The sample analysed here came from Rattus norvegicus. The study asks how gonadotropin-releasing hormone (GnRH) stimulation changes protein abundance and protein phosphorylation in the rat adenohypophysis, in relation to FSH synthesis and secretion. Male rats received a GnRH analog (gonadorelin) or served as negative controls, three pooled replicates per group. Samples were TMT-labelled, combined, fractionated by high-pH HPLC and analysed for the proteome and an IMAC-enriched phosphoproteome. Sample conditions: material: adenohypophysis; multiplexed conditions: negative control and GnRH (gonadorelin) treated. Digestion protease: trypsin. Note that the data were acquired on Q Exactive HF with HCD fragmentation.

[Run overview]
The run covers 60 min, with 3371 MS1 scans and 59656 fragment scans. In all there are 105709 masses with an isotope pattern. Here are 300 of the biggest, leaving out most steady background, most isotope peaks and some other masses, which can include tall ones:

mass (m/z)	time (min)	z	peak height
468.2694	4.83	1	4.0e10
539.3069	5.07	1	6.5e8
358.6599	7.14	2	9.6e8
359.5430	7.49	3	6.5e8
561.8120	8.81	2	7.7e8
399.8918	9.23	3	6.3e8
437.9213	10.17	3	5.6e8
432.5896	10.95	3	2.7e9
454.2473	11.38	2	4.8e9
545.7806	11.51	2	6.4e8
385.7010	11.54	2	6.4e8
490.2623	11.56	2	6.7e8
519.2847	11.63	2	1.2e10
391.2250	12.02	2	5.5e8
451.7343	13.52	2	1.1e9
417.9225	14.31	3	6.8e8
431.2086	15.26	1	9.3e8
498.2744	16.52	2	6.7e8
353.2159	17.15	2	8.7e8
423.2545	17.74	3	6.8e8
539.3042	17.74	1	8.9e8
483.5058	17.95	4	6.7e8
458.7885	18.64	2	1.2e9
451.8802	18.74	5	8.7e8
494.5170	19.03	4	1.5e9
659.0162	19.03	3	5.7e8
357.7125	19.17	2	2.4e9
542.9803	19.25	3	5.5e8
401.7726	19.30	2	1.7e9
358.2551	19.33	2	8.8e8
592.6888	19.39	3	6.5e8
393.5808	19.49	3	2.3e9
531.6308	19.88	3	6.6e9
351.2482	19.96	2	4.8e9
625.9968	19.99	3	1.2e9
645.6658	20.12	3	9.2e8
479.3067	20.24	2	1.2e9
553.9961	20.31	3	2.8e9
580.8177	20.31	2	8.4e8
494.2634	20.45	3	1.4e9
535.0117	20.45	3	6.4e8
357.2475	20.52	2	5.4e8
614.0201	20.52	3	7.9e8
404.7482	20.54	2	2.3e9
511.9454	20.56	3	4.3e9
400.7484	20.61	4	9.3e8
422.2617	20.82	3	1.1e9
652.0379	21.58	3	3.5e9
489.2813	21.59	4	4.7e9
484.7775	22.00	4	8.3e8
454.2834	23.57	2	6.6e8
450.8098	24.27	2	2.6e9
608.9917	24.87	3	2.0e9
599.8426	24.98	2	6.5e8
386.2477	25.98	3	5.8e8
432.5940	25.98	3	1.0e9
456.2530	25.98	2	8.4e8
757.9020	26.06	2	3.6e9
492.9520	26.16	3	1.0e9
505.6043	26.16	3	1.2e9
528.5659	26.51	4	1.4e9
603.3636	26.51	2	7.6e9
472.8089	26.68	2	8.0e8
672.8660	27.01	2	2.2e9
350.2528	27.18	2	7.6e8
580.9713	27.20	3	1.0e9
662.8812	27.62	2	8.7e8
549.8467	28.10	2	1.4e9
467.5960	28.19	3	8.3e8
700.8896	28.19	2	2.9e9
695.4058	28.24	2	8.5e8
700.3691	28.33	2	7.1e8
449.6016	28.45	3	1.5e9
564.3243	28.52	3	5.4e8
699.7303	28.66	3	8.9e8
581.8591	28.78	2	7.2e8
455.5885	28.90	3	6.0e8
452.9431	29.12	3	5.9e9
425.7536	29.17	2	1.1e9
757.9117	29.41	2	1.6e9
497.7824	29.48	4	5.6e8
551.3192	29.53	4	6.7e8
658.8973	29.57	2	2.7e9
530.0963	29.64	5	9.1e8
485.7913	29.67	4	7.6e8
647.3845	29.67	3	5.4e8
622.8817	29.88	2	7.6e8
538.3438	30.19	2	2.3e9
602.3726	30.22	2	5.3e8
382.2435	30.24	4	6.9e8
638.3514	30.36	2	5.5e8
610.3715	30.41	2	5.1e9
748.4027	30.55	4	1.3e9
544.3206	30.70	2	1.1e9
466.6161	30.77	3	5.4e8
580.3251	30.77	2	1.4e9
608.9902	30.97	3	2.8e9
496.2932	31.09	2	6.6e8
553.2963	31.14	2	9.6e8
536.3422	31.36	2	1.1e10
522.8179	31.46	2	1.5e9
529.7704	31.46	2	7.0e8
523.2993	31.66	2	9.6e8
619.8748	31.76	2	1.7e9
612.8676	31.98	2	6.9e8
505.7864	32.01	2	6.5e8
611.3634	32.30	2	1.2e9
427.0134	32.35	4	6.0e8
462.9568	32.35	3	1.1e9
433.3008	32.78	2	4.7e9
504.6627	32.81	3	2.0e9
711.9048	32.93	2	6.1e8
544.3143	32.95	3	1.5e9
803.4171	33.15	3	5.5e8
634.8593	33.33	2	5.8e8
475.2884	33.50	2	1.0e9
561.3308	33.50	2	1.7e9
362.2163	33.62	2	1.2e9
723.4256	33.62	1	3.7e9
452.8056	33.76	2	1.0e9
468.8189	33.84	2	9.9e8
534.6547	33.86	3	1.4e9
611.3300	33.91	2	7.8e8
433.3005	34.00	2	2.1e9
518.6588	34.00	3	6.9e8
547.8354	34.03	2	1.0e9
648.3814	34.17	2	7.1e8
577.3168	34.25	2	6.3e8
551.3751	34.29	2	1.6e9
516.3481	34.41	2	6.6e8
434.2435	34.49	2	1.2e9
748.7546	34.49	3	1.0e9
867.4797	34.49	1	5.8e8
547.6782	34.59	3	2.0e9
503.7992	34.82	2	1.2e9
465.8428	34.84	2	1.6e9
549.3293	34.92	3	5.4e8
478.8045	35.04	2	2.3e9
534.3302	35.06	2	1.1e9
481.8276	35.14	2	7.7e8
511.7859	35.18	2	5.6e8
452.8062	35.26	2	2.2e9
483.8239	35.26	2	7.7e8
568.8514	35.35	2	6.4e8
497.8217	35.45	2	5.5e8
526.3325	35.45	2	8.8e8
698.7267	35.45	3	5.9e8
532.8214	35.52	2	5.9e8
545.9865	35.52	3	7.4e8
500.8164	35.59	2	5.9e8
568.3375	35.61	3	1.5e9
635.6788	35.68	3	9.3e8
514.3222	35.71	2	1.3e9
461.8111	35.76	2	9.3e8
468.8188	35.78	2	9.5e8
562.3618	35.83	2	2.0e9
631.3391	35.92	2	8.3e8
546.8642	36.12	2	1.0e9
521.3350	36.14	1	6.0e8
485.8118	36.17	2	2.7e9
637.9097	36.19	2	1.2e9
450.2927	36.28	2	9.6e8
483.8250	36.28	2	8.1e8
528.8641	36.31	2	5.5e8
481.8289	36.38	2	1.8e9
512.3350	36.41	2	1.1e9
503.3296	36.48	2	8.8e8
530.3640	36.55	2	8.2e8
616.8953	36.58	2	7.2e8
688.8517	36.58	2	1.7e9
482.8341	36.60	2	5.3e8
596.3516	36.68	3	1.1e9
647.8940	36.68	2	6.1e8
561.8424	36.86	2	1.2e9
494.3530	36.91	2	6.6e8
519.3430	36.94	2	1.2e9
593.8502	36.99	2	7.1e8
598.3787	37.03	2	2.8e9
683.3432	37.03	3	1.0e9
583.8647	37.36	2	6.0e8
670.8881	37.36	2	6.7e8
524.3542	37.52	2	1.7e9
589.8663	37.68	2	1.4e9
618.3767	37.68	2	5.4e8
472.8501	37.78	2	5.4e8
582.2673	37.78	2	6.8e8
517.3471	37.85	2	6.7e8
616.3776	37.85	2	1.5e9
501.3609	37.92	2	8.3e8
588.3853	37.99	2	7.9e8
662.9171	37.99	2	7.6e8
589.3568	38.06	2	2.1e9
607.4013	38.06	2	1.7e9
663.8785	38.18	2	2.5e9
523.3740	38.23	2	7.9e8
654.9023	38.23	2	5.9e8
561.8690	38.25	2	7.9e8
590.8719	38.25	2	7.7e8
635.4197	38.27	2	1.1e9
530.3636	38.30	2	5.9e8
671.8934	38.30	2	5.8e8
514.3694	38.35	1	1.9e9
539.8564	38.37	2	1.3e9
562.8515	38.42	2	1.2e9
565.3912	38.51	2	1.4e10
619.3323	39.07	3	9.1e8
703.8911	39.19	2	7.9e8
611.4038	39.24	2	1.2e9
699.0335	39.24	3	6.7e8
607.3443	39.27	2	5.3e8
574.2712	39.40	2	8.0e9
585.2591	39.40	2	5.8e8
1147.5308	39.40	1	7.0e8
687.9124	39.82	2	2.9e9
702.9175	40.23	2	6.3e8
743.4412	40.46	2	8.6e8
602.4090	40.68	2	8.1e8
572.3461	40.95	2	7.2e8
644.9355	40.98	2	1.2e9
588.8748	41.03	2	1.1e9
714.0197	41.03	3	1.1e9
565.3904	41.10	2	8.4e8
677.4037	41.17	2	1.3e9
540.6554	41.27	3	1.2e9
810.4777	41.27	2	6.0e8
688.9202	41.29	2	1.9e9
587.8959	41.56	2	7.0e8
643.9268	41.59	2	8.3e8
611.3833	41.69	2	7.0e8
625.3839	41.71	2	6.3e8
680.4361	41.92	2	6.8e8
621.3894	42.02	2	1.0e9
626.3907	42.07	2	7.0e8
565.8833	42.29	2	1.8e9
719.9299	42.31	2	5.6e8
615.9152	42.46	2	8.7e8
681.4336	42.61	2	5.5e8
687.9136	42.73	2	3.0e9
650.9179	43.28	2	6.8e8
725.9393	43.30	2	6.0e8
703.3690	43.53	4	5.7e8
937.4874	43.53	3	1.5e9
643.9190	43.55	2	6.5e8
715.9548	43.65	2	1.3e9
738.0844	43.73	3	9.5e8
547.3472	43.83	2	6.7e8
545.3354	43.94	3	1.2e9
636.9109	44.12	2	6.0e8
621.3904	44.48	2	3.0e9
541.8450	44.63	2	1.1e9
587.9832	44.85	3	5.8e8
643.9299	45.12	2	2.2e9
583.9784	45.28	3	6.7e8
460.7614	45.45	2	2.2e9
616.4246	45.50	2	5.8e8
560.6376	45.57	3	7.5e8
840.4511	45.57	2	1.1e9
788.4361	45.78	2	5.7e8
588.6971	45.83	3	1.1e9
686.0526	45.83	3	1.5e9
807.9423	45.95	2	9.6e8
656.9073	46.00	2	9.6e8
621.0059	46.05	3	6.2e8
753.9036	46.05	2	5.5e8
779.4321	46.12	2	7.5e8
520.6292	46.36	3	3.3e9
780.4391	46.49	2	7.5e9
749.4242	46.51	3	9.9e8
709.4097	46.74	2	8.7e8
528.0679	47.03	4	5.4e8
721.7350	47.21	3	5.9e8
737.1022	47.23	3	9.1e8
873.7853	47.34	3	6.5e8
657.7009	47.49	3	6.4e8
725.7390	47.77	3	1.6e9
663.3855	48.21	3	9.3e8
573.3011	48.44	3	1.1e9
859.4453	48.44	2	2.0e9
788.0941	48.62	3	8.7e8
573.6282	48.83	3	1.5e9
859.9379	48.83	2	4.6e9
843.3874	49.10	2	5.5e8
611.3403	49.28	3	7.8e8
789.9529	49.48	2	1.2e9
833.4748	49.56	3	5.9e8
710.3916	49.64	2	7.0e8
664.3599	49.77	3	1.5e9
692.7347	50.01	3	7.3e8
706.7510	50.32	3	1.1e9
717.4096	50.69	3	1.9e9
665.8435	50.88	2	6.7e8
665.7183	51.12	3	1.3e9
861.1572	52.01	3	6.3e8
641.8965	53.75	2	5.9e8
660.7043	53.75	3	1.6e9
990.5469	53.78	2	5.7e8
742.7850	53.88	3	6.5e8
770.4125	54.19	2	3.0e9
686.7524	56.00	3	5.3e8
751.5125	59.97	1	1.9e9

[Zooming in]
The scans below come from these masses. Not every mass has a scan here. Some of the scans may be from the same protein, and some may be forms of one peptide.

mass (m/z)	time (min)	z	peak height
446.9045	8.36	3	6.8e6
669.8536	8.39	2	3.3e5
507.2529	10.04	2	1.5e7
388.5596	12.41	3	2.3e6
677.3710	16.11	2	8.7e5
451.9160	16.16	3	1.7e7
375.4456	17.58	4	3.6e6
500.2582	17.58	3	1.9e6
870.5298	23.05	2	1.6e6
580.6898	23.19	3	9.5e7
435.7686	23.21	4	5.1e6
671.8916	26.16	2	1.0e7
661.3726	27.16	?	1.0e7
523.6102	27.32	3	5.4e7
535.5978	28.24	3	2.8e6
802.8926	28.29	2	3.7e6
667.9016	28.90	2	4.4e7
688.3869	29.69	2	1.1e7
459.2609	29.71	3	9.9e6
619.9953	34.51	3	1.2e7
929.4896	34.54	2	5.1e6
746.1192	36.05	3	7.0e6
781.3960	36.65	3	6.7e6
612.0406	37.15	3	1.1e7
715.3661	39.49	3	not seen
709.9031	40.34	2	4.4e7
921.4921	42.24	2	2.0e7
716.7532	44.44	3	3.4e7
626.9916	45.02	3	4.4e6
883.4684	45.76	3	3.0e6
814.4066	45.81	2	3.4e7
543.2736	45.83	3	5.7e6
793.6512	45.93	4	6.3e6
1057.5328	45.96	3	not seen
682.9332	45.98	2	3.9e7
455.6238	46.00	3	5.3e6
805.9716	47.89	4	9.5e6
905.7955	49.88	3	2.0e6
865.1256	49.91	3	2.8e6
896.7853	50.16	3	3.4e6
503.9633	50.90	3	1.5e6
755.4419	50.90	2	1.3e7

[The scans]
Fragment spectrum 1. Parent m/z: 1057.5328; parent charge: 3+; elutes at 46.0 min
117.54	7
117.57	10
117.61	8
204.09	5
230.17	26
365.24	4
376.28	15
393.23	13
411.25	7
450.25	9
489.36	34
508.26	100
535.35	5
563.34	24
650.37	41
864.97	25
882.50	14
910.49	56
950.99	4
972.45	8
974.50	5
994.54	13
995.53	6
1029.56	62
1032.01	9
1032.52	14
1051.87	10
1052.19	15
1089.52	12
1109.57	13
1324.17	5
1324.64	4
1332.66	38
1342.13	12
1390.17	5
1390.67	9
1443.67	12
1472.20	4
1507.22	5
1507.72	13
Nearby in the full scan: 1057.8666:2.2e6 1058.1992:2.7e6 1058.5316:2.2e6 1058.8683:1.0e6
Call: [+229.1629]-YNGTGGQSIYGDK[+229.1629]FDDENFDLK[+229.1629]
Estimated probability: 90%
Annotation: tag ion = 230.17; a1 = 365.24; y1 = 376.28; b1 = 393.23; y2 = 489.36; y10(2+) = 864.97; y12(2+) = 950.99; y6 = 994.54; y13(2+) = 1032.52; parent-NH3(3+) = 1051.87; y7 = 1109.57; y20(2+) = 1332.66

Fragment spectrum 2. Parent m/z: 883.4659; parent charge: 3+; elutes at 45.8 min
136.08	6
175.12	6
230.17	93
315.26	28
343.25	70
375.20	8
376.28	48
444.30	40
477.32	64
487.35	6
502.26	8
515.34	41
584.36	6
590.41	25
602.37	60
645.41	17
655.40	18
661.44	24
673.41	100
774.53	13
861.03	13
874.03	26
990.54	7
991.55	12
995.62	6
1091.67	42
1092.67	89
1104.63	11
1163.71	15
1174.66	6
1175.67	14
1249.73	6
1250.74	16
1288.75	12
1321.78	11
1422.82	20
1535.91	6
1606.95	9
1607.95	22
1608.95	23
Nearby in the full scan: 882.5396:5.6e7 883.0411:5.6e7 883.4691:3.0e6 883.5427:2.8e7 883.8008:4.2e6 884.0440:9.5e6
Call: [+229.1629]-K[+229.1629]PVVDC[+57.0215]VVSVPSFYTDAER + a sodium ion in place of a proton (+21.982 Da) (site open)
Estimated probability: 30%
Other candidates: [+229.1629]-AVPARGSAAVQTRTC[+57.0215]C[+57.0215]C[+57.0215]IVSVR 25%
The fragments do not clearly separate these candidates.
Annotation for the leading candidate: Imm-Y = 136.08; y1 = 175.12; tag ion = 230.17; y3 = 375.20

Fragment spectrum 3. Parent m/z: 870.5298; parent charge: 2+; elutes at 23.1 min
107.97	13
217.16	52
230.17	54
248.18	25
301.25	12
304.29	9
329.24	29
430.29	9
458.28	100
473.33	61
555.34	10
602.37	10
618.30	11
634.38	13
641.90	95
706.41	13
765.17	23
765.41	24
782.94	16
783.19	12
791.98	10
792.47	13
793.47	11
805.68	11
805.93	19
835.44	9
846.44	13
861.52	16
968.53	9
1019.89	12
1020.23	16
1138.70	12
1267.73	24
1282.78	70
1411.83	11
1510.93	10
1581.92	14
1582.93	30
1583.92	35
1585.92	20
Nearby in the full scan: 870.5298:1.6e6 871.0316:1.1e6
Call: [+229.1629]-VEPPK[+229.1629]EEPK[+229.1629]
Estimated probability: 98%
Annotation: tag ion = 230.17; a1 = 301.25; b1 = 329.24; a2 = 430.29; b2 = 458.28; y2 = 473.33; b3 = 555.34; y3 = 602.37; b7(2+) = 634.38; y7(2+) = 641.90; y8(2+) = 706.41; parent-H2O(2+) = 861.52; b6 = 1138.70; b7 = 1267.73; y7 = 1282.78; y8 = 1411.83

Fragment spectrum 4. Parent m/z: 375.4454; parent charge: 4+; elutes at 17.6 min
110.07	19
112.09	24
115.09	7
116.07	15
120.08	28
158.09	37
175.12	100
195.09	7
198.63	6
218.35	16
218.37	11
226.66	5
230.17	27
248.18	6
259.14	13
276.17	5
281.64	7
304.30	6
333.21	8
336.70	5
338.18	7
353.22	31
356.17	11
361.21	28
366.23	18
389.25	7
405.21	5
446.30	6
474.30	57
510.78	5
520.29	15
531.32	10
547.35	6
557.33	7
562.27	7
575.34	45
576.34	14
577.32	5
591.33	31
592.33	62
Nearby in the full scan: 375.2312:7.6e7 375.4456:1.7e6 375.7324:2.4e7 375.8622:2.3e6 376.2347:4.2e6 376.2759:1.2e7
Call: [+229.1629]-GHDGDLISHYR
Estimated probability: 60%
Other candidates: [+229.1629]-DGGRRDSTSYR 10%
The fragments do not clearly separate these candidates.
Annotation for the leading candidate: Imm-H = 110.07; Imm-R-NH3 = 112.09; y1-NH3 = 158.09; y1 = 175.12; tag ion = 230.17; y4(2+) = 281.64; y2 = 338.18; b5(2+) = 356.17; y4 = 562.27

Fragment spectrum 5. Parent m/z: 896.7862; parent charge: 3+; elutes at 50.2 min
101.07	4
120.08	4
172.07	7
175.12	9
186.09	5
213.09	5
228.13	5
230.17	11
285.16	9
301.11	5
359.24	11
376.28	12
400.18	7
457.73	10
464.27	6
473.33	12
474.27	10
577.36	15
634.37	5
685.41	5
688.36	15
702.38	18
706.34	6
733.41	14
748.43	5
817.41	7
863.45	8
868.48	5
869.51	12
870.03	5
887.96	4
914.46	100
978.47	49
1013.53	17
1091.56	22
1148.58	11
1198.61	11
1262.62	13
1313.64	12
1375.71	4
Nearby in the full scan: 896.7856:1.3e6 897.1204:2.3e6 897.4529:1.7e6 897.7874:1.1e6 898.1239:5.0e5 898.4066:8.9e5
Call: [+229.1629]-SFLGNDDIGNLDGQVPDLDDLAR
Estimated probability: 99%
Annotation: Imm-Q = 101.07; Imm-F = 120.08; int(GN) = 172.07; y1 = 175.12; int(GQ) = 186.09; int(PD) = 213.09; int(NL) = 228.13; tag ion = 230.17; int(LGN) = 285.16; int(DGQ) = 301.11; y3 = 359.24; int(LGND) = 400.18; y8(2+) = 457.73; b2 = 464.27; y4 = 474.27; b3 = 577.36; b4 = 634.37; y6 = 702.38; y7 = 817.41; b6 = 863.45; y8 = 914.46; b7 = 978.47; y9 = 1013.53; b8 = 1091.56; b9 = 1148.58; y11 = 1198.61; b10 = 1262.62; y12 = 1313.64; b11 = 1375.71

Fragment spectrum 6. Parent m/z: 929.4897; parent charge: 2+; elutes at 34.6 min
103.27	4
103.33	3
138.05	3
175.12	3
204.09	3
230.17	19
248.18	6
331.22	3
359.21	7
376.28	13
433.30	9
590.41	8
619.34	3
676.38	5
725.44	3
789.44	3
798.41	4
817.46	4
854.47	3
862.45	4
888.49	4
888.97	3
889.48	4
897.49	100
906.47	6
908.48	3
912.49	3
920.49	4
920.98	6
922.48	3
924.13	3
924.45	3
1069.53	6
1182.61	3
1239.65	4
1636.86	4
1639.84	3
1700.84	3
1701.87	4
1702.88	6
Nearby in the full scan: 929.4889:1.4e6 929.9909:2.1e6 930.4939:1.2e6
Call: [+229.1629]-EM[+15.9949]LGLYTENEGK[+229.1629]
Estimated probability: 99%
Annotation: tag ion = 230.17; a1 = 331.22; b1 = 359.21; y1 = 376.28; y2 = 433.30; b3 = 619.34; y4 = 676.38; b5-CH4SO = 725.44; b5 = 789.44; parent-CH4SO(2+) = 897.49; y6 = 906.47; parent-H2O(2+) = 920.49; parent-NH3(2+) = 920.98; y7 = 1069.53; b8 = 1182.61; y9 = 1239.65

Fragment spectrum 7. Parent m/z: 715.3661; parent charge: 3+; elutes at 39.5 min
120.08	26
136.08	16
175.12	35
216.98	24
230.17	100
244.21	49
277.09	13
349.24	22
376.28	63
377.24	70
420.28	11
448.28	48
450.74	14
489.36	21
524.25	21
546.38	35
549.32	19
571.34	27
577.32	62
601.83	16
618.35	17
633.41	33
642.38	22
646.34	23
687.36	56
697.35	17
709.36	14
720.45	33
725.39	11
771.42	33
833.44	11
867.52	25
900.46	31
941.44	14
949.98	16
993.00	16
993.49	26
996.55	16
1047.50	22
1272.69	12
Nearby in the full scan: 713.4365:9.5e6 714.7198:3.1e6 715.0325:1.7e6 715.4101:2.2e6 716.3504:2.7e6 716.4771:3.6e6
Call: [+229.1629]-K[+229.1629]EGQWDC[+57.0215]SLC[+57.0215]FVR picked at isotope +1
Estimated probability: 40%
Annotation: Imm-F = 120.08; y1 = 175.12; tag ion = 230.17; b6(2+) = 601.83; parent-NH3(3+) = 709.36; y7 = 941.44

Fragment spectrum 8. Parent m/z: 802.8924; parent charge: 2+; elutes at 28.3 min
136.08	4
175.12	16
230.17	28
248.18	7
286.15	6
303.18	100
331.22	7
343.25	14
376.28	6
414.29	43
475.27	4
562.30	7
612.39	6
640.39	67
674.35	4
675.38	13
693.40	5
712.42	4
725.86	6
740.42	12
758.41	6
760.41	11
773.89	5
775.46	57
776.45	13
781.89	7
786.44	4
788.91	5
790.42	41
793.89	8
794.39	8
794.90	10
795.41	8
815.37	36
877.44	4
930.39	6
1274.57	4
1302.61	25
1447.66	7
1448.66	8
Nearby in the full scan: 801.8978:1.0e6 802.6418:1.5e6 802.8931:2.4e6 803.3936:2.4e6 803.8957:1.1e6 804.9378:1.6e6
Call: [+229.1629]-TGSSLN[+0.9840]SFYDQR
Estimated probability: 99%
Annotation: Imm-Y = 136.08; y1 = 175.12; tag ion = 230.17; y2-NH3 = 286.15; y2 = 303.18; b1 = 331.22; b3 = 475.27; b4 = 562.30; b5 = 675.38; b6 = 790.42; parent-H2O(2+) = 793.89; parent-H2O(2+) 13C = 794.39; parent-H2O(2+) 13C2 = 794.90; y6 = 815.37; b7 = 877.44; y7 = 930.39; y11 = 1274.57; b10 = 1302.61

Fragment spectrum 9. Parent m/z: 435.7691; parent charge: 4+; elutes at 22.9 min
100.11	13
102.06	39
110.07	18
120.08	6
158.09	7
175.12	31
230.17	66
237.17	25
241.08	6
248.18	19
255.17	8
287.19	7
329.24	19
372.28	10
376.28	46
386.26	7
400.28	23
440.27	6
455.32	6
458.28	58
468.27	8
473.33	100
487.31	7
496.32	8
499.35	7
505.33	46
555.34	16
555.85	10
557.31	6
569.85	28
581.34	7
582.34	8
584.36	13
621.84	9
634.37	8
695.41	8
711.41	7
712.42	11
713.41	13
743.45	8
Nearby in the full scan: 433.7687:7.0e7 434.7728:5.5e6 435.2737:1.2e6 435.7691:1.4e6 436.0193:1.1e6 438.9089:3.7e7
Same neutral mass as scan 3, in a different charge state and at about the same time. Recurring here: scan 3's b1, b2, b3, b7(2+) and y2.
Call: [+229.1629]-VEPPK[+229.1629]EEPK[+229.1629]
Estimated probability: 99%
Annotation: Imm-E = 102.06; tag ion = 230.17; y2(2+) = 237.17; b1 = 329.24; y1 = 376.28; b2-H2O = 440.27; y2-H2O = 455.32; b2 = 458.28; y2 = 473.33; int(K[+229.1629]E) = 487.31; b5-H2O(2+) = 496.32; b5(2+) = 505.33; b3 = 555.34; b6(2+) = 569.85; y3-H2O = 584.36; b7(2+) = 634.37

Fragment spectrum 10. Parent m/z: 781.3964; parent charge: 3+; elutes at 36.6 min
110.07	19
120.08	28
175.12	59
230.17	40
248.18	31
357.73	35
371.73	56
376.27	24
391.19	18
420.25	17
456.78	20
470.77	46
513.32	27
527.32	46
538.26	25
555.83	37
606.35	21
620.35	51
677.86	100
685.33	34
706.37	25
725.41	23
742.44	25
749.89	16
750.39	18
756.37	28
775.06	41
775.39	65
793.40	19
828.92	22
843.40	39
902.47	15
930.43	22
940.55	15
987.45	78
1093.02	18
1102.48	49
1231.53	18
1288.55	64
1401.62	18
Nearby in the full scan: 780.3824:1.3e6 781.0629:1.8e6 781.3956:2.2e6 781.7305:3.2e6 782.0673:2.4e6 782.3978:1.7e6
Call: [+229.1629]-RVQEPTLGEDGSSAFFSER picked at isotope +1
Estimated probability: 99%
Annotation: Imm-F = 120.08; y1 = 175.12; tag ion = 230.17; b4(2+) = 371.73; y3 = 391.19; b5(2+) = 420.25; b6(2+) = 470.77; b7(2+) = 527.32; y4 = 538.26; b8(2+) = 555.83; b9(2+) = 620.35; b10(2+) = 677.86; y5 = 685.33; b11(2+) = 706.37; b4-NH3 = 725.41; b4 = 742.44; b12(2+) = 749.89; b12(2+) 13C = 750.39; y6 = 756.37; parent-H2O(3+) = 775.06; parent-NH3(3+) = 775.39; b13(2+) = 793.40; b14(2+) = 828.92; y7 = 843.40; b15(2+) = 902.47; y8 = 930.43; b6 = 940.55; y9 = 987.45; y10 = 1102.48; y11 = 1231.53; y12 = 1288.55

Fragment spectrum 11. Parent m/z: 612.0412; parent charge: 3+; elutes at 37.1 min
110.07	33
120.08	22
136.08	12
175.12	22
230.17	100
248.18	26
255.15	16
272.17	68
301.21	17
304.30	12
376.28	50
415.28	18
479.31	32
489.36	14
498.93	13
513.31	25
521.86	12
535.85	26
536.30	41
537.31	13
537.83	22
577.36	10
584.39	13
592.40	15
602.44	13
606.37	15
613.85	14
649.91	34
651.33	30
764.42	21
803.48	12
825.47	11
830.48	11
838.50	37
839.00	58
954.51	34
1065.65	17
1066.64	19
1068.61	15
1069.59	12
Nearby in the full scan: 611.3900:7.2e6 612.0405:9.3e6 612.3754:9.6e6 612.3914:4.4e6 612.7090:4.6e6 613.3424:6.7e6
Call: [+229.1629]-LK[+229.1629]EQLLDC[+57.0215]K[+229.1629]
Estimated probability: 99%
Annotation: tag ion = 230.17; y1 = 376.28; b3(2+) = 415.28; b4(2+) = 479.31; b5(2+) = 535.85; y2 = 536.30; b6(2+) = 592.40; parent-NH3(3+) = 606.37; b7(2+) = 649.91; y3 = 651.33; y4 = 764.42

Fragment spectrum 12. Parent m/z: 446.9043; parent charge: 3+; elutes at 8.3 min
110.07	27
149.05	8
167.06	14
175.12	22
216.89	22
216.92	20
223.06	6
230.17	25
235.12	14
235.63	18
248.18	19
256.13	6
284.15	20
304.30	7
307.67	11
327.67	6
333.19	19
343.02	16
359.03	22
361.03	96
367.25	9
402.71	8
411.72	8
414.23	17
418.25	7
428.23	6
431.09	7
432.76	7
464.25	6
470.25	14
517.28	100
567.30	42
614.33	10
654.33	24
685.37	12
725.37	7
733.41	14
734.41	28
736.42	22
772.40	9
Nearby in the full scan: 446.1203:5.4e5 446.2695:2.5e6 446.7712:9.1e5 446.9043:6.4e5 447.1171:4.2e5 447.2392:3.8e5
Call: [+229.1629]-ATDPASPHTGR
Estimated probability: 99%
Annotation: Imm-H = 110.07; y1 = 175.12; tag ion = 230.17; int(PH) = 235.12; y4(2+) = 235.63; int(PAS) = 256.13; y5(2+) = 284.15; y6(2+) = 327.67; y3 = 333.19; y8-H2O(2+) = 402.71; y8(2+) = 411.72; y4 = 470.25; b3 = 517.28; y5 = 567.30; b4 = 614.33; y6 = 654.33; b5 = 685.37; y7 = 725.37; b6 = 772.40

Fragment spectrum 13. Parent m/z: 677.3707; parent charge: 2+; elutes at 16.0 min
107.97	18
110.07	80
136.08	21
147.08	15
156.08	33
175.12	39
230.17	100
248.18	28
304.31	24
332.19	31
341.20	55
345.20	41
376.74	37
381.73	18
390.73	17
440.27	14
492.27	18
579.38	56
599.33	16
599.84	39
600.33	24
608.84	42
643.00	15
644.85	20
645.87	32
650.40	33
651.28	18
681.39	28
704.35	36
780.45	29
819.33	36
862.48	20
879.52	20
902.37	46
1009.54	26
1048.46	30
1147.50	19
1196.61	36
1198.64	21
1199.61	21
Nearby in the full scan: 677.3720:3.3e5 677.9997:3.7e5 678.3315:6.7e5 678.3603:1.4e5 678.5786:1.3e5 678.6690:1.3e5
Call: [+229.1629]-DFPDK[+229.1629]HH
Estimated probability: 80%
Annotation: Imm-H = 110.07; y1 = 156.08; tag ion = 230.17; b1 = 345.20; b2 = 492.27; b6(2+) = 599.84; y3 = 650.40; b4 = 704.35; y5 = 862.48; y6 = 1009.54

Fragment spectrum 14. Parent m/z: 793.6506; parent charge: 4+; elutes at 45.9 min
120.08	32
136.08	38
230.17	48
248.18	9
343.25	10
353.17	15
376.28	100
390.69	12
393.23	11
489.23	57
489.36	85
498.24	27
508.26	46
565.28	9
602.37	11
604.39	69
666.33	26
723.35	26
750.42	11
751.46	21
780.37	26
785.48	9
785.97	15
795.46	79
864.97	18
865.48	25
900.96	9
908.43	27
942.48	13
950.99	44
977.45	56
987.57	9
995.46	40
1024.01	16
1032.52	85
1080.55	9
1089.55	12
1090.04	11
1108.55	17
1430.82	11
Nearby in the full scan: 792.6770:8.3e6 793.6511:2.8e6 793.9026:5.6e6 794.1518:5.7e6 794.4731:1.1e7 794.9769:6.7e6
Compared with scan 1, the neutral mass is about 1.00 Da heavier. Shared peaks include scan 1's b1, y1, y2, y10(2+), y12(2+) and y13(2+).
Call: [+229.1629]-YN[+0.9840]GTGGQSIYGDK[+229.1629]FDDENFDLK[+229.1629]
Estimated probability: 99%
Annotation: Imm-F = 120.08; Imm-Y = 136.08; tag ion = 230.17; y1 = 376.28; b1 = 393.23; y2 = 489.36; b2 = 508.26; b3 = 565.28; y3 = 604.39; b4 = 666.33; b5 = 723.35; y4 = 751.46; b6 = 780.37; y10(2+) = 864.97; b13(2+) = 900.96; b7 = 908.43; y12-NH3(2+) = 942.48; y12(2+) = 950.99; b8-H2O = 977.45; b8 = 995.46; y13-NH3(2+) = 1024.01; y13(2+) = 1032.52; y14-NH3(2+) = 1080.55; b9 = 1108.55

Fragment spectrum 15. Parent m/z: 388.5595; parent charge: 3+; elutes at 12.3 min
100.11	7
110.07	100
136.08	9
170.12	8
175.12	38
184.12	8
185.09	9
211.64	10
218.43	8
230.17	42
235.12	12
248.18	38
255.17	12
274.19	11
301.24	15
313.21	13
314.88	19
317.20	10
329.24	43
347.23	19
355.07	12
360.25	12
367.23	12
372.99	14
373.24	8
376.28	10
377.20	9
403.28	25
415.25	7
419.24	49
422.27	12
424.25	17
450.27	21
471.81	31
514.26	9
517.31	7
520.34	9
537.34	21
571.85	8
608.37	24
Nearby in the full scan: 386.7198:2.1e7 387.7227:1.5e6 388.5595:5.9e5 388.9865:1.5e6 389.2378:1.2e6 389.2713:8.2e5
Call: [+229.1629]-HGIAHPFR
Estimated probability: 60%
Annotation: Imm-H = 110.07; y1 = 175.12; b1(2+) = 184.12; tag ion = 230.17; b1 = 367.23; y3 = 419.24; b2 = 424.25; b3 = 537.34; b4 = 608.37

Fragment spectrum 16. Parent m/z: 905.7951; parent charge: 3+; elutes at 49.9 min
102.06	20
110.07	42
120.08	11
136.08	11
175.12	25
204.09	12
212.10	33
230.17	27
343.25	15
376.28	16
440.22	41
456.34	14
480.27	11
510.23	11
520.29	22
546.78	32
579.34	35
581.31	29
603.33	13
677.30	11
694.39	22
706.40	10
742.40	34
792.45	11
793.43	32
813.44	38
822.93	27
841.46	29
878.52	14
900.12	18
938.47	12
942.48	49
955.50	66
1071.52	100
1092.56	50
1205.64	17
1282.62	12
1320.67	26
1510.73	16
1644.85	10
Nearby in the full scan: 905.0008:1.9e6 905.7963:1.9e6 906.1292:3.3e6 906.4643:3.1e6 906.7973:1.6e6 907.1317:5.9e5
Call: [+229.1629]-SYVYAEEPNIDIHNFLGTFTR
Estimated probability: 99%
Annotation: Imm-E = 102.06; Imm-H = 110.07; Imm-F = 120.08; Imm-Y = 136.08; y1 = 175.12; int(PN) = 212.10; tag ion = 230.17; int(PNID) = 440.22; b2 = 480.27; y9(2+) = 546.78; b3 = 579.34; y5 = 581.31; y10(2+) = 603.33; y6 = 694.39; b4 = 742.40; b5 = 813.44; y14(2+) = 822.93; y7 = 841.46; parent-NH3(3+) = 900.12; y8-NH3 = 938.47; b6 = 942.48; y8 = 955.50; b7 = 1071.52; y9 = 1092.56; y10 = 1205.64; b9 = 1282.62; y11 = 1320.67; b11 = 1510.73; y14 = 1644.85

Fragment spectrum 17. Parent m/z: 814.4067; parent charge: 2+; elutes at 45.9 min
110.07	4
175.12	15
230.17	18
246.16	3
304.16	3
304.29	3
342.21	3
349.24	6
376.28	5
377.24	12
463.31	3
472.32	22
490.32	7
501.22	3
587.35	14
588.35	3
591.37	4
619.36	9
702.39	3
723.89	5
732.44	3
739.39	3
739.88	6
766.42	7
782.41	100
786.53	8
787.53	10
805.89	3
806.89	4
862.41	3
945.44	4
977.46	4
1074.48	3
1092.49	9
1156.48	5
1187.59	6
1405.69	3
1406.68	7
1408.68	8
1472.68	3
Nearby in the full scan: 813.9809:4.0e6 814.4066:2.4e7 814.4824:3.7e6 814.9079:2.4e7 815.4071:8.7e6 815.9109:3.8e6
Call: [+229.1629]-FLEM[+15.9949]C[+57.0215]DDLLAR
Estimated probability: 99%
Annotation: y1 = 175.12; tag ion = 230.17; y2 = 246.16; y3-NH3 = 342.21; a1 = 349.24; b1 = 377.24; y4 = 472.32; b2 = 490.32; y5 = 587.35; a3 = 591.37; b3 = 619.36; y6 = 702.39; parent-CH4SO(2+) = 782.41; parent-NH3(2+) = 805.89; y7 = 862.41; y8-CH4SO = 945.44; b6-CH4SO = 977.46; b7-CH4SO = 1092.49; b7 = 1156.48

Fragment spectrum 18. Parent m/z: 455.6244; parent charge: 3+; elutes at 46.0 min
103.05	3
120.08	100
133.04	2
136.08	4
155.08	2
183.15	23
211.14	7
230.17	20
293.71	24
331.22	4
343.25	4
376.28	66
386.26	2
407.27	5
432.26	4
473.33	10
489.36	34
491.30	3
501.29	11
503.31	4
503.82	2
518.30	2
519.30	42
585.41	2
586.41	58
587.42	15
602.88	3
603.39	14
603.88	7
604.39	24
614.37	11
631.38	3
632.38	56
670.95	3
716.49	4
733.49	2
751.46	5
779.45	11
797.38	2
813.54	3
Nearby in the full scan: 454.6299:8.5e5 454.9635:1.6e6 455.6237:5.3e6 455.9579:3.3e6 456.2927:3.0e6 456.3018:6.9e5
Call: [+229.1629]-TTSLFPIK[+229.1629]
Estimated probability: 99%
Annotation: Imm-F = 120.08; int(PI-CO) = 183.15; int(PI) = 211.14; tag ion = 230.17; y3(2+) = 293.71; b1 = 331.22; y1 = 376.28; b2 = 432.26; y2 = 489.36; a3 = 491.30; b3-H2O = 501.29; b3 = 519.30; y3 = 586.41; a4 = 604.39; b4-H2O = 614.37; b4 = 632.38; y4 = 733.49; a5 = 751.46; b5 = 779.45

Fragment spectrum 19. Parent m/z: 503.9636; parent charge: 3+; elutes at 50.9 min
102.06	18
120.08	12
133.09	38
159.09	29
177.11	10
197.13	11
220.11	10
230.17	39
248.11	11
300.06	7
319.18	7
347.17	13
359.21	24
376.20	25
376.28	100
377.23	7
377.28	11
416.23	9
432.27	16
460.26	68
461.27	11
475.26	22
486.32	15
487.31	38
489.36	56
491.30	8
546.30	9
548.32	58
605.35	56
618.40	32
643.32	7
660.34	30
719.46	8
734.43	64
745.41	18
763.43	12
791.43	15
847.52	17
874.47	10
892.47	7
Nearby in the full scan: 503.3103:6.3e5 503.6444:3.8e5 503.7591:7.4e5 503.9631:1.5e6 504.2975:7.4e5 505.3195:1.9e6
Call: [+229.1629]-FLDWTELK[+229.1629]
Estimated probability: 99%
Annotation: Imm-E = 102.06; Imm-F = 120.08; Imm-W = 159.09; tag ion = 230.17; y1 = 376.28; y2 = 489.36; b3 = 605.35; y3 = 618.40; y4 = 719.46; b4 = 791.43; b5-H2O = 874.47; b5 = 892.47

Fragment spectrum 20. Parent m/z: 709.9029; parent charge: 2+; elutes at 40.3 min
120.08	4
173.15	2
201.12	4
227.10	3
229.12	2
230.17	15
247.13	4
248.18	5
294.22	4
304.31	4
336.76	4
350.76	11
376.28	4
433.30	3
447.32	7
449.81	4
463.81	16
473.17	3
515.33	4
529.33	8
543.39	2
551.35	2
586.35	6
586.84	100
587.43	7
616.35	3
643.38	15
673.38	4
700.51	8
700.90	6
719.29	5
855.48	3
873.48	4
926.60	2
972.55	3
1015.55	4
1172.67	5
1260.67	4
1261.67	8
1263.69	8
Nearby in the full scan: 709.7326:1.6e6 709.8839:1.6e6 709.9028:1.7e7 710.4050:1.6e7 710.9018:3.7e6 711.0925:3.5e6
Call: [+229.1629]-K[+229.1629]LPEMDID
Estimated probability: 99%
Annotation: int(PE) = 227.10; y2-H2O = 229.12; tag ion = 230.17; y2 = 247.13; b4(2+) = 463.81; int(PEMD) = 473.17; b5(2+) = 529.33; b6(2+) = 586.84; b1 = 587.43; b7(2+) = 643.38; b2 = 700.51; parent-H2O(2+) = 700.90; y6 = 719.29; b4 = 926.60; b6 = 1172.67

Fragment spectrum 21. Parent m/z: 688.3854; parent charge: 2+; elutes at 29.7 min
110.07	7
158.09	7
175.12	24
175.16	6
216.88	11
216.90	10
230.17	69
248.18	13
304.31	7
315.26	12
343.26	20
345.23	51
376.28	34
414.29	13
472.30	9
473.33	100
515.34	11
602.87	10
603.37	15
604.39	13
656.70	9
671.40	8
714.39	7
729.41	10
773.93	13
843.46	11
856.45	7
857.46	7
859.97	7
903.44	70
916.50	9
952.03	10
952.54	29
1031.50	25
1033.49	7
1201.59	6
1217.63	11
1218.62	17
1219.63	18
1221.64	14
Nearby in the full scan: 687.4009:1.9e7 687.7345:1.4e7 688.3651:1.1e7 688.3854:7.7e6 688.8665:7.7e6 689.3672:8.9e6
Call: [+229.1629]-GGPEAFDPK[+229.1629]
Estimated probability: 90%
Annotation: tag ion = 230.17; y1 = 376.28; y2 = 473.33; b7 = 903.44

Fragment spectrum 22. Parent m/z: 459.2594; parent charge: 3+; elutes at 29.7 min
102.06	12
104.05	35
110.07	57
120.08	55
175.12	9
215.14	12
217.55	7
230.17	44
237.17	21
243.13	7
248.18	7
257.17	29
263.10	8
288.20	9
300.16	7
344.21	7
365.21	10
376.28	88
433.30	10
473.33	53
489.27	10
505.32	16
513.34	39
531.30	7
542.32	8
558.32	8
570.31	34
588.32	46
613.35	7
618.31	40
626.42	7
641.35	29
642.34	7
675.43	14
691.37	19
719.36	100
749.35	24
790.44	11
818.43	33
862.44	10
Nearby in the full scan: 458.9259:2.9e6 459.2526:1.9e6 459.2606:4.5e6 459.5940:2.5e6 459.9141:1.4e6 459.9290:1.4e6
Call: [+229.1629]-GGPEAFDPK[+229.1629]
Estimated probability: 98%
Annotation: Imm-E = 102.06; Imm-F = 120.08; tag ion = 230.17; y2(2+) = 237.17; b2 = 344.21; y1 = 376.28; y2 = 473.33; b4 = 570.31; a5 = 613.35; b5 = 641.35

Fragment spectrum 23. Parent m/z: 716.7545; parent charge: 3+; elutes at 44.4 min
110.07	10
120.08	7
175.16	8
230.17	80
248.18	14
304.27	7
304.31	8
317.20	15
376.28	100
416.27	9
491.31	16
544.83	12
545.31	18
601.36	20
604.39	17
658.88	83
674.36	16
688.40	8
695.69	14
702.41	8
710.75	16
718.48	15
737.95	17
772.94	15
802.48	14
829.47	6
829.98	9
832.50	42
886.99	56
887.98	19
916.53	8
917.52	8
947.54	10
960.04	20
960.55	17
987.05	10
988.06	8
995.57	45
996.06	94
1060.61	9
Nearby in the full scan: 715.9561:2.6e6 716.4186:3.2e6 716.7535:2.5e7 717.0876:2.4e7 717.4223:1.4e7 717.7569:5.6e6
Call: [+229.1629]-SVEEGK[+229.1629]IDDILDK[+229.1629]
Estimated probability: 99%
Annotation: tag ion = 230.17; b1 = 317.20; y1 = 376.28; b2 = 416.27; y2 = 491.31; b6(2+) = 544.83; b3 = 545.31; b7(2+) = 601.36; y3 = 604.39; b8(2+) = 658.88; b4 = 674.36; parent-H2O(3+) = 710.75; y9(2+) = 737.95; b10(2+) = 772.94; y10(2+) = 802.48; b11(2+) = 829.47; y5 = 832.50; b12(2+) = 886.99; y12(2+) = 916.53; y6 = 947.54; y7 = 1060.61

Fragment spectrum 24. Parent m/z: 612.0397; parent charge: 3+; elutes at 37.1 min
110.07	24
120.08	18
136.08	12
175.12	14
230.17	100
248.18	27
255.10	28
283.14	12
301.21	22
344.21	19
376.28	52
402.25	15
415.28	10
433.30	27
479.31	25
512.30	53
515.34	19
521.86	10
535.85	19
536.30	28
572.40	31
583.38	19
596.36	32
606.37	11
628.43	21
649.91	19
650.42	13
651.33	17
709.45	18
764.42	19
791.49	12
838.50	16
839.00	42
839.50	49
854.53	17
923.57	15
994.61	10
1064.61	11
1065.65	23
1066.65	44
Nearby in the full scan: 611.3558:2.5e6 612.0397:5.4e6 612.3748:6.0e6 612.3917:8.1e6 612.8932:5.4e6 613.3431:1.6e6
Same precursor as scan 11 and at about the same time. Shared peaks include that scan's b3(2+), b4(2+), b5(2+), b7(2+), y1, y2, y3 and y4.
Call: [+229.1629]-LK[+229.1629]EQLLDC[+57.0215]K[+229.1629]
Estimated probability: 99%
Annotation: tag ion = 230.17; y1 = 376.28; b3(2+) = 415.28; b4(2+) = 479.31; b5(2+) = 535.85; y2 = 536.30; parent-NH3(3+) = 606.37; b7(2+) = 649.91; y3 = 651.33; y4 = 764.42

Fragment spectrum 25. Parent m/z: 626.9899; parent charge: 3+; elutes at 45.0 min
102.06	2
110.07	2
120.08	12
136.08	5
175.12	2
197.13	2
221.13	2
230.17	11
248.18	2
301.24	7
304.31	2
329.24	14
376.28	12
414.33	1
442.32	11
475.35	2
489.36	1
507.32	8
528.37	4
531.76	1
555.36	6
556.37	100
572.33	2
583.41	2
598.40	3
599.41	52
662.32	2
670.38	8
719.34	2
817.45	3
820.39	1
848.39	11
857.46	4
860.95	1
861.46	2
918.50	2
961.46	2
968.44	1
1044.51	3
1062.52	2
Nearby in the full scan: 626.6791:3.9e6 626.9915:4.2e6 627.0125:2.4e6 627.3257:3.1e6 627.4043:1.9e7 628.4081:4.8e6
Call: [+229.1629]-DESTGEITFYMK[+229.1629]
Estimated probability: 99%
Annotation: Imm-E = 102.06; Imm-F = 120.08; Imm-Y = 136.08; tag ion = 230.17; y1 = 376.28; y2 = 507.32; b4 = 662.32; y3 = 670.38; b5 = 719.34; y4 = 817.45; a6 = 820.39; b6 = 848.39; y5 = 918.50; b8-H2O = 1044.51; b8 = 1062.52

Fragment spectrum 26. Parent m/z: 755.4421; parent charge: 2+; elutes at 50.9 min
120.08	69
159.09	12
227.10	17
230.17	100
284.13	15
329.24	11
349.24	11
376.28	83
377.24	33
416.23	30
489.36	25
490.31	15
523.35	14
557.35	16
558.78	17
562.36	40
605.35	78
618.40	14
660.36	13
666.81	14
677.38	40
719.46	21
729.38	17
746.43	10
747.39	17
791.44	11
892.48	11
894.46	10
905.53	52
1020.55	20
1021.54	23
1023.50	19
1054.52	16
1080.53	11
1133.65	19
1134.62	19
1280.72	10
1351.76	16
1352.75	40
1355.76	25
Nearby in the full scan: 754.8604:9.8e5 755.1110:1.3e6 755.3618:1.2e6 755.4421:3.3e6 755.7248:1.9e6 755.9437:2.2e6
The same neutral mass as scan 19, at another charge and at about the same time. The peaks in common include that scan's b3, b4, b5, y1, y2, y3 and y4.
Call: [+229.1629]-FLDWTELK[+229.1629]
Estimated probability: 99%
Annotation: Imm-F = 120.08; Imm-W = 159.09; tag ion = 230.17; a1 = 349.24; y1 = 376.28; b1 = 377.24; y2 = 489.36; b2 = 490.31; b3 = 605.35; y3 = 618.40; y4 = 719.46; parent-H2O(2+) = 746.43; b4 = 791.44; b5 = 892.48; y5 = 905.53; y6 = 1020.55; b6 = 1021.54; y7 = 1133.65; b7 = 1134.62
Another precursor seems to contribute: [+229.1629]-ADPFSFEGPEIVDC[+57.0215]DGC[+57.0215]TIDWK[+229.1629] [z=4] - b2 = 416.23; y2 = 562.36; b4 = 660.36; y3 = 677.38; b5 = 747.39; b6 = 894.46; b7 = 1023.50; b8 = 1080.53

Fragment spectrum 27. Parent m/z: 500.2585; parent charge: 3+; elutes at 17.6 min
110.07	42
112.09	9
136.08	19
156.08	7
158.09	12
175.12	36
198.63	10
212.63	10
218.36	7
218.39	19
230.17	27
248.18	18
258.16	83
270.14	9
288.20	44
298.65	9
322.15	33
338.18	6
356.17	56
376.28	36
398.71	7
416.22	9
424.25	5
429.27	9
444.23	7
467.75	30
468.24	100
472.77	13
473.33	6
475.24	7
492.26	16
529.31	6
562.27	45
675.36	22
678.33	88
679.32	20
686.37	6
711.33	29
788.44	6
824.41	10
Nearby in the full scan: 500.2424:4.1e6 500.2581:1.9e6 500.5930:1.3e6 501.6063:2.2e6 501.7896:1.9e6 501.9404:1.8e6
Call: [+229.1629]-GHDGDLISHYR
Estimated probability: 99%
Annotation: Imm-H = 110.07; Imm-R-NH3 = 112.09; Imm-Y = 136.08; y1-NH3 = 158.09; y1 = 175.12; b2(2+) = 212.63; tag ion = 230.17; b3(2+) = 270.14; b4(2+) = 298.65; y2 = 338.18; b5(2+) = 356.17; b2 = 424.25; y3 = 475.24; y4 = 562.27; y5 = 675.36; b5 = 711.33; y6 = 788.44; b6 = 824.41

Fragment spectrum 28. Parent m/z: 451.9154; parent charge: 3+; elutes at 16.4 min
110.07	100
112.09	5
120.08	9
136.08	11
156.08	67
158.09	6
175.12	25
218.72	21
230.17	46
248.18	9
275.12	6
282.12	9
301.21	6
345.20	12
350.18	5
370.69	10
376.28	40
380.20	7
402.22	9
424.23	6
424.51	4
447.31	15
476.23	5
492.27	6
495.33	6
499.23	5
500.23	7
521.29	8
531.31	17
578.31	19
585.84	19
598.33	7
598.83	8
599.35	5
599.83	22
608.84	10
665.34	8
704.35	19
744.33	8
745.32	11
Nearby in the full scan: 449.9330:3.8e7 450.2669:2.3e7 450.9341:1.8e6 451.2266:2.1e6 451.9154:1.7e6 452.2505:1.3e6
Call: [+229.1629]-DFPDK[+229.1629]HH
Estimated probability: 98%
Annotation: Imm-H = 110.07; Imm-F = 120.08; y1 = 156.08; tag ion = 230.17; y2-H2O = 275.12; b1 = 345.20; b2 = 492.27; int(K[+229.1629]H) = 495.33; b5(2+) = 531.31; b6(2+) = 599.83; b4 = 704.35

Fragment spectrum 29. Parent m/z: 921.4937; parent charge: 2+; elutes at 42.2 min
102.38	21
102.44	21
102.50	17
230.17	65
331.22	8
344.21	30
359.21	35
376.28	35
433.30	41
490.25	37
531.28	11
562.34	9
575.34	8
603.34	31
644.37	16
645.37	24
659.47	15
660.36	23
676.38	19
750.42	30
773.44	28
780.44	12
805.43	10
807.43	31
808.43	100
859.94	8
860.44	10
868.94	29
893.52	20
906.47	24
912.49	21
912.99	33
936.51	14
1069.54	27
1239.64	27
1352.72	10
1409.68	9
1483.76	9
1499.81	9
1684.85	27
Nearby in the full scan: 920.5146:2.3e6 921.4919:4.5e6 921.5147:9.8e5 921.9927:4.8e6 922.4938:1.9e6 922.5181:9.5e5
Against scan 6, the neutral mass is about 15.99 Da lighter. Recurring here: that scan's b1, y1, y2, y4, y6, y7 and y9. Shifted by that mass: that scan's b3 to 603.34, b5 to 773.44.
Call: [+229.1629]-EMLGLYTENEGK[+229.1629]
Estimated probability: 99%
Annotation: tag ion = 230.17; a1 = 331.22; b1 = 359.21; y1 = 376.28; y2 = 433.30; b2 = 490.25; y3 = 562.34; a3 = 575.34; b3 = 603.34; b4 = 660.36; y4 = 676.38; b5 = 773.44; y5 = 805.43; y6 = 906.47; parent-H2O(2+) = 912.49; parent-H2O(2+) 13C = 912.99; b6 = 936.51; y7 = 1069.54; y9 = 1239.64; y10 = 1352.72; b10 = 1409.68; y11 = 1483.76

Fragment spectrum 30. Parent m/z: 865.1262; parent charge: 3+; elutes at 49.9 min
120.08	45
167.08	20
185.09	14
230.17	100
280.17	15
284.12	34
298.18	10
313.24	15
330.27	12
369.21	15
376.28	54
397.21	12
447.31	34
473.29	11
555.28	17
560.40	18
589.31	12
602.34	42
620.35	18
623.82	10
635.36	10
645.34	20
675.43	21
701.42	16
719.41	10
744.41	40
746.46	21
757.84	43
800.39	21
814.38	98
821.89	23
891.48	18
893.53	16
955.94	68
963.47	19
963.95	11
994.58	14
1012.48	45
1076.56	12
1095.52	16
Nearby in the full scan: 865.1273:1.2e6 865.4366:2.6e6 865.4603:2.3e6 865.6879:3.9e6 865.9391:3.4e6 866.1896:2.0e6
Call: [+229.1629]-N[+0.9840]GSGVVFGQTSSTFTFADLAK[+229.1629]
Estimated probability: 95%
Annotation: Imm-F = 120.08; tag ion = 230.17; y1 = 376.28; y2 = 447.31; y3 = 560.40; b5 = 645.34; y4 = 675.43; b6 = 744.41; y5 = 746.46; b7 = 891.48; y6 = 893.53; y7 = 994.58; b9 = 1076.56

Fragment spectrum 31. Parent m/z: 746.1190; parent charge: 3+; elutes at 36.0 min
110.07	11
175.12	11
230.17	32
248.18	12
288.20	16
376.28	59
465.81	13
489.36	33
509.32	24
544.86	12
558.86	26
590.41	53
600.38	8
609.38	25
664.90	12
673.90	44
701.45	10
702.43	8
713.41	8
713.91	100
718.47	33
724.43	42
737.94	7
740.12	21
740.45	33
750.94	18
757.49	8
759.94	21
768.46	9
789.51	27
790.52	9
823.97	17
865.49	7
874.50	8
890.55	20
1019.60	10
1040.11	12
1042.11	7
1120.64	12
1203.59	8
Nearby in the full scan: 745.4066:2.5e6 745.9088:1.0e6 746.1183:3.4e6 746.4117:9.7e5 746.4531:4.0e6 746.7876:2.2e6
Call: [+229.1629]-K[+229.1629]ITESVTETAQTIK[+229.1629]
Estimated probability: 99%
Annotation: tag ion = 230.17; y1 = 376.28; b4(2+) = 465.81; y2 = 489.36; b5(2+) = 509.32; b6(2+) = 558.86; y3 = 590.41; b7-H2O(2+) = 600.38; b7(2+) = 609.38; b8-H2O(2+) = 664.90; b8(2+) = 673.90; y4-NH3 = 701.45; y4 = 718.47; b9(2+) = 724.43; parent-H2O(3+) = 740.12; parent-NH3(3+) = 740.45; b10-H2O(2+) = 750.94; b10(2+) = 759.94; y5 = 789.51; b11(2+) = 823.97; b12-H2O(2+) = 865.49; b12(2+) = 874.50; y6 = 890.55; y7 = 1019.60; y8 = 1120.64

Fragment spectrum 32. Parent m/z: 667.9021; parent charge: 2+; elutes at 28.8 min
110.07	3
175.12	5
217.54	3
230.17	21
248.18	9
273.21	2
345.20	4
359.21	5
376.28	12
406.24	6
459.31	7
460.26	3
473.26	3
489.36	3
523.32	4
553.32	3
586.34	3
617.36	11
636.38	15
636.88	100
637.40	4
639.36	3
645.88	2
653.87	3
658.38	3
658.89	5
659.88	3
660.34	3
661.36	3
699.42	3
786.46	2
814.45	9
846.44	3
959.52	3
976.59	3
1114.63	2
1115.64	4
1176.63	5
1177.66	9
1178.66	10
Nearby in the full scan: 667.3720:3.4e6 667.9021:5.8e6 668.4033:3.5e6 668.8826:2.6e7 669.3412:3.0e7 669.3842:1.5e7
Call: [+229.1629]-ETAESVLK[+229.1629]
Estimated probability: 90%
Annotation: tag ion = 230.17; b1 = 359.21; y1 = 376.28; b2 = 460.26; y2 = 489.36; parent-H2O(2+) = 658.89; b4 = 660.34; b6 = 846.44; b7 = 959.52; y7 = 976.59

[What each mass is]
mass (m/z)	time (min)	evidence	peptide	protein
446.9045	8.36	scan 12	[+229.1629]-ATDPASPHTGR	Svil
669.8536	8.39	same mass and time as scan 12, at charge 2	[+229.1629]-ATDPASPHTGR	Svil
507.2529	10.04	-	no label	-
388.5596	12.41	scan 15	[+229.1629]-HGIAHPFR (uncertain)	-
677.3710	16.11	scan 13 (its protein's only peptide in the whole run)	[+229.1629]-DFPDK[+229.1629]HH (uncertain)	Ndufb6, if the peptide is right (rests on one peptide)
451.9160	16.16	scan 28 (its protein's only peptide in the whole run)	[+229.1629]-DFPDK[+229.1629]HH	Ndufb6 (rests on one peptide)
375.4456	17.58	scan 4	[+229.1629]-GHDGDLISHYR (uncertain)	Usp25, if the peptide is right
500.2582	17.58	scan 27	[+229.1629]-GHDGDLISHYR	Usp25
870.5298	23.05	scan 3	[+229.1629]-VEPPK[+229.1629]EEPK[+229.1629]	Hspa4
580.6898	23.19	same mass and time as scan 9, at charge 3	[+229.1629]-VEPPK[+229.1629]EEPK[+229.1629]	Hspa4
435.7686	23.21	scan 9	[+229.1629]-VEPPK[+229.1629]EEPK[+229.1629]	Hspa4
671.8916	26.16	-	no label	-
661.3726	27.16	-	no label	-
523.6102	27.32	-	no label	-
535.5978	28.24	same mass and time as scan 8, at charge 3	[+229.1629]-TGSSLN[+0.9840]SFYDQR	Ranbp2
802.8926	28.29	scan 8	[+229.1629]-TGSSLN[+0.9840]SFYDQR	Ranbp2
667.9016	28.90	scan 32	[+229.1629]-ETAESVLK[+229.1629]	Hspa4
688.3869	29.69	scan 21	[+229.1629]-GGPEAFDPK[+229.1629]	Exoc5
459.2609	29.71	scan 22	[+229.1629]-GGPEAFDPK[+229.1629]	Exoc5
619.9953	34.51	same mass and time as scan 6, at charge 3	[+229.1629]-EM[+15.9949]LGLYTENEGK[+229.1629]	Hspa4
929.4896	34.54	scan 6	[+229.1629]-EM[+15.9949]LGLYTENEGK[+229.1629]	Hspa4
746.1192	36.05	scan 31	[+229.1629]-K[+229.1629]ITESVTETAQTIK[+229.1629]	Syap1
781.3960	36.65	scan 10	[+229.1629]-RVQEPTLGEDGSSAFFSER picked at isotope +1	Svil
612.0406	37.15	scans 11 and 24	[+229.1629]-LK[+229.1629]EQLLDC[+57.0215]K[+229.1629]	Ranbp2
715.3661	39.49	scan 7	[+229.1629]-K[+229.1629]EGQWDC[+57.0215]SLC[+57.0215]FVR picked at isotope +1 (only a guess)	Ranbp2, if the peptide is right
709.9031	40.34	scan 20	[+229.1629]-K[+229.1629]LPEMDID	Hspa4
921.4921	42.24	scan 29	[+229.1629]-EMLGLYTENEGK[+229.1629]	Hspa4
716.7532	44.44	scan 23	[+229.1629]-SVEEGK[+229.1629]IDDILDK[+229.1629]	Syap1
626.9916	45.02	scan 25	[+229.1629]-DESTGEITFYMK[+229.1629]	Atp9a
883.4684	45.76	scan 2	[+229.1629]-K[+229.1629]PVVDC[+57.0215]VVSVPSFYTDAER with a sodium ion in place of a proton (+21.982 Da); the site is not settled (only a guess)	Hspa4, if the peptide is right
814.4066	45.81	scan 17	[+229.1629]-FLEM[+15.9949]C[+57.0215]DDLLAR	Hspa4
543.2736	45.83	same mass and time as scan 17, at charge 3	[+229.1629]-FLEM[+15.9949]C[+57.0215]DDLLAR	Hspa4
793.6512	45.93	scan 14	[+229.1629]-YN[+0.9840]GTGGQSIYGDK[+229.1629]FDDENFDLK[+229.1629]	Ranbp2
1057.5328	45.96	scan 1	[+229.1629]-YNGTGGQSIYGDK[+229.1629]FDDENFDLK[+229.1629]	Ranbp2
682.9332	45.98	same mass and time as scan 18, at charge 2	[+229.1629]-TTSLFPIK[+229.1629]	Snx1
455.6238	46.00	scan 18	[+229.1629]-TTSLFPIK[+229.1629]	Snx1
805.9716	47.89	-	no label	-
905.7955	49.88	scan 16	[+229.1629]-SYVYAEEPNIDIHNFLGTFTR	Atp9a
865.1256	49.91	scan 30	[+229.1629]-N[+0.9840]GSGVVFGQTSSTFTFADLAK[+229.1629]	Ranbp2
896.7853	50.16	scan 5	[+229.1629]-SFLGNDDIGNLDGQVPDLDDLAR	Ranbp2
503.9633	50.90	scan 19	[+229.1629]-FLDWTELK[+229.1629]	Svil
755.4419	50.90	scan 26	[+229.1629]-FLDWTELK[+229.1629]	Svil

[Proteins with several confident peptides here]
- Scans 1, 5, 8, 11, 14, 24 and 30: 5 peptides of E3 SUMO-protein ligase RanBP2 (Ranbp2, A0A8I5YC36). These scans cover residues 134-142, 399-421, 585-596, 1808-1828 and 3020-3041 of its 3114 residues. Scan 7 may belong here too.
- Scans 3, 6, 9, 17, 20, 29 and 32: 5 peptides of Heat shock 70 kDa protein 4 (Hspa4, O88600). These scans cover residues 127-134, 306-316, 592-603, 790-798 and 833-840 of its 840 residues. Scan 2 may belong here too.
- Scans 10, 12, 19 and 26: 3 peptides of Supervillin (Svil, A0A8I6GFU3). These scans cover residues 132-142, 285-303 and 1717-1724 of its 2252 residues.
- Scans 16 and 25: 2 peptides of Phospholipid-transporting ATPase (Atp9a, A0A8I6GI47). These scans cover residues 279-299 and 615-626 of its 1105 residues.
- Scans 23 and 31: 2 peptides of Synapse-associated protein 1 (Syap1, A6K2N4). These scans cover residues 80-93 and 95-107 of its 360 residues.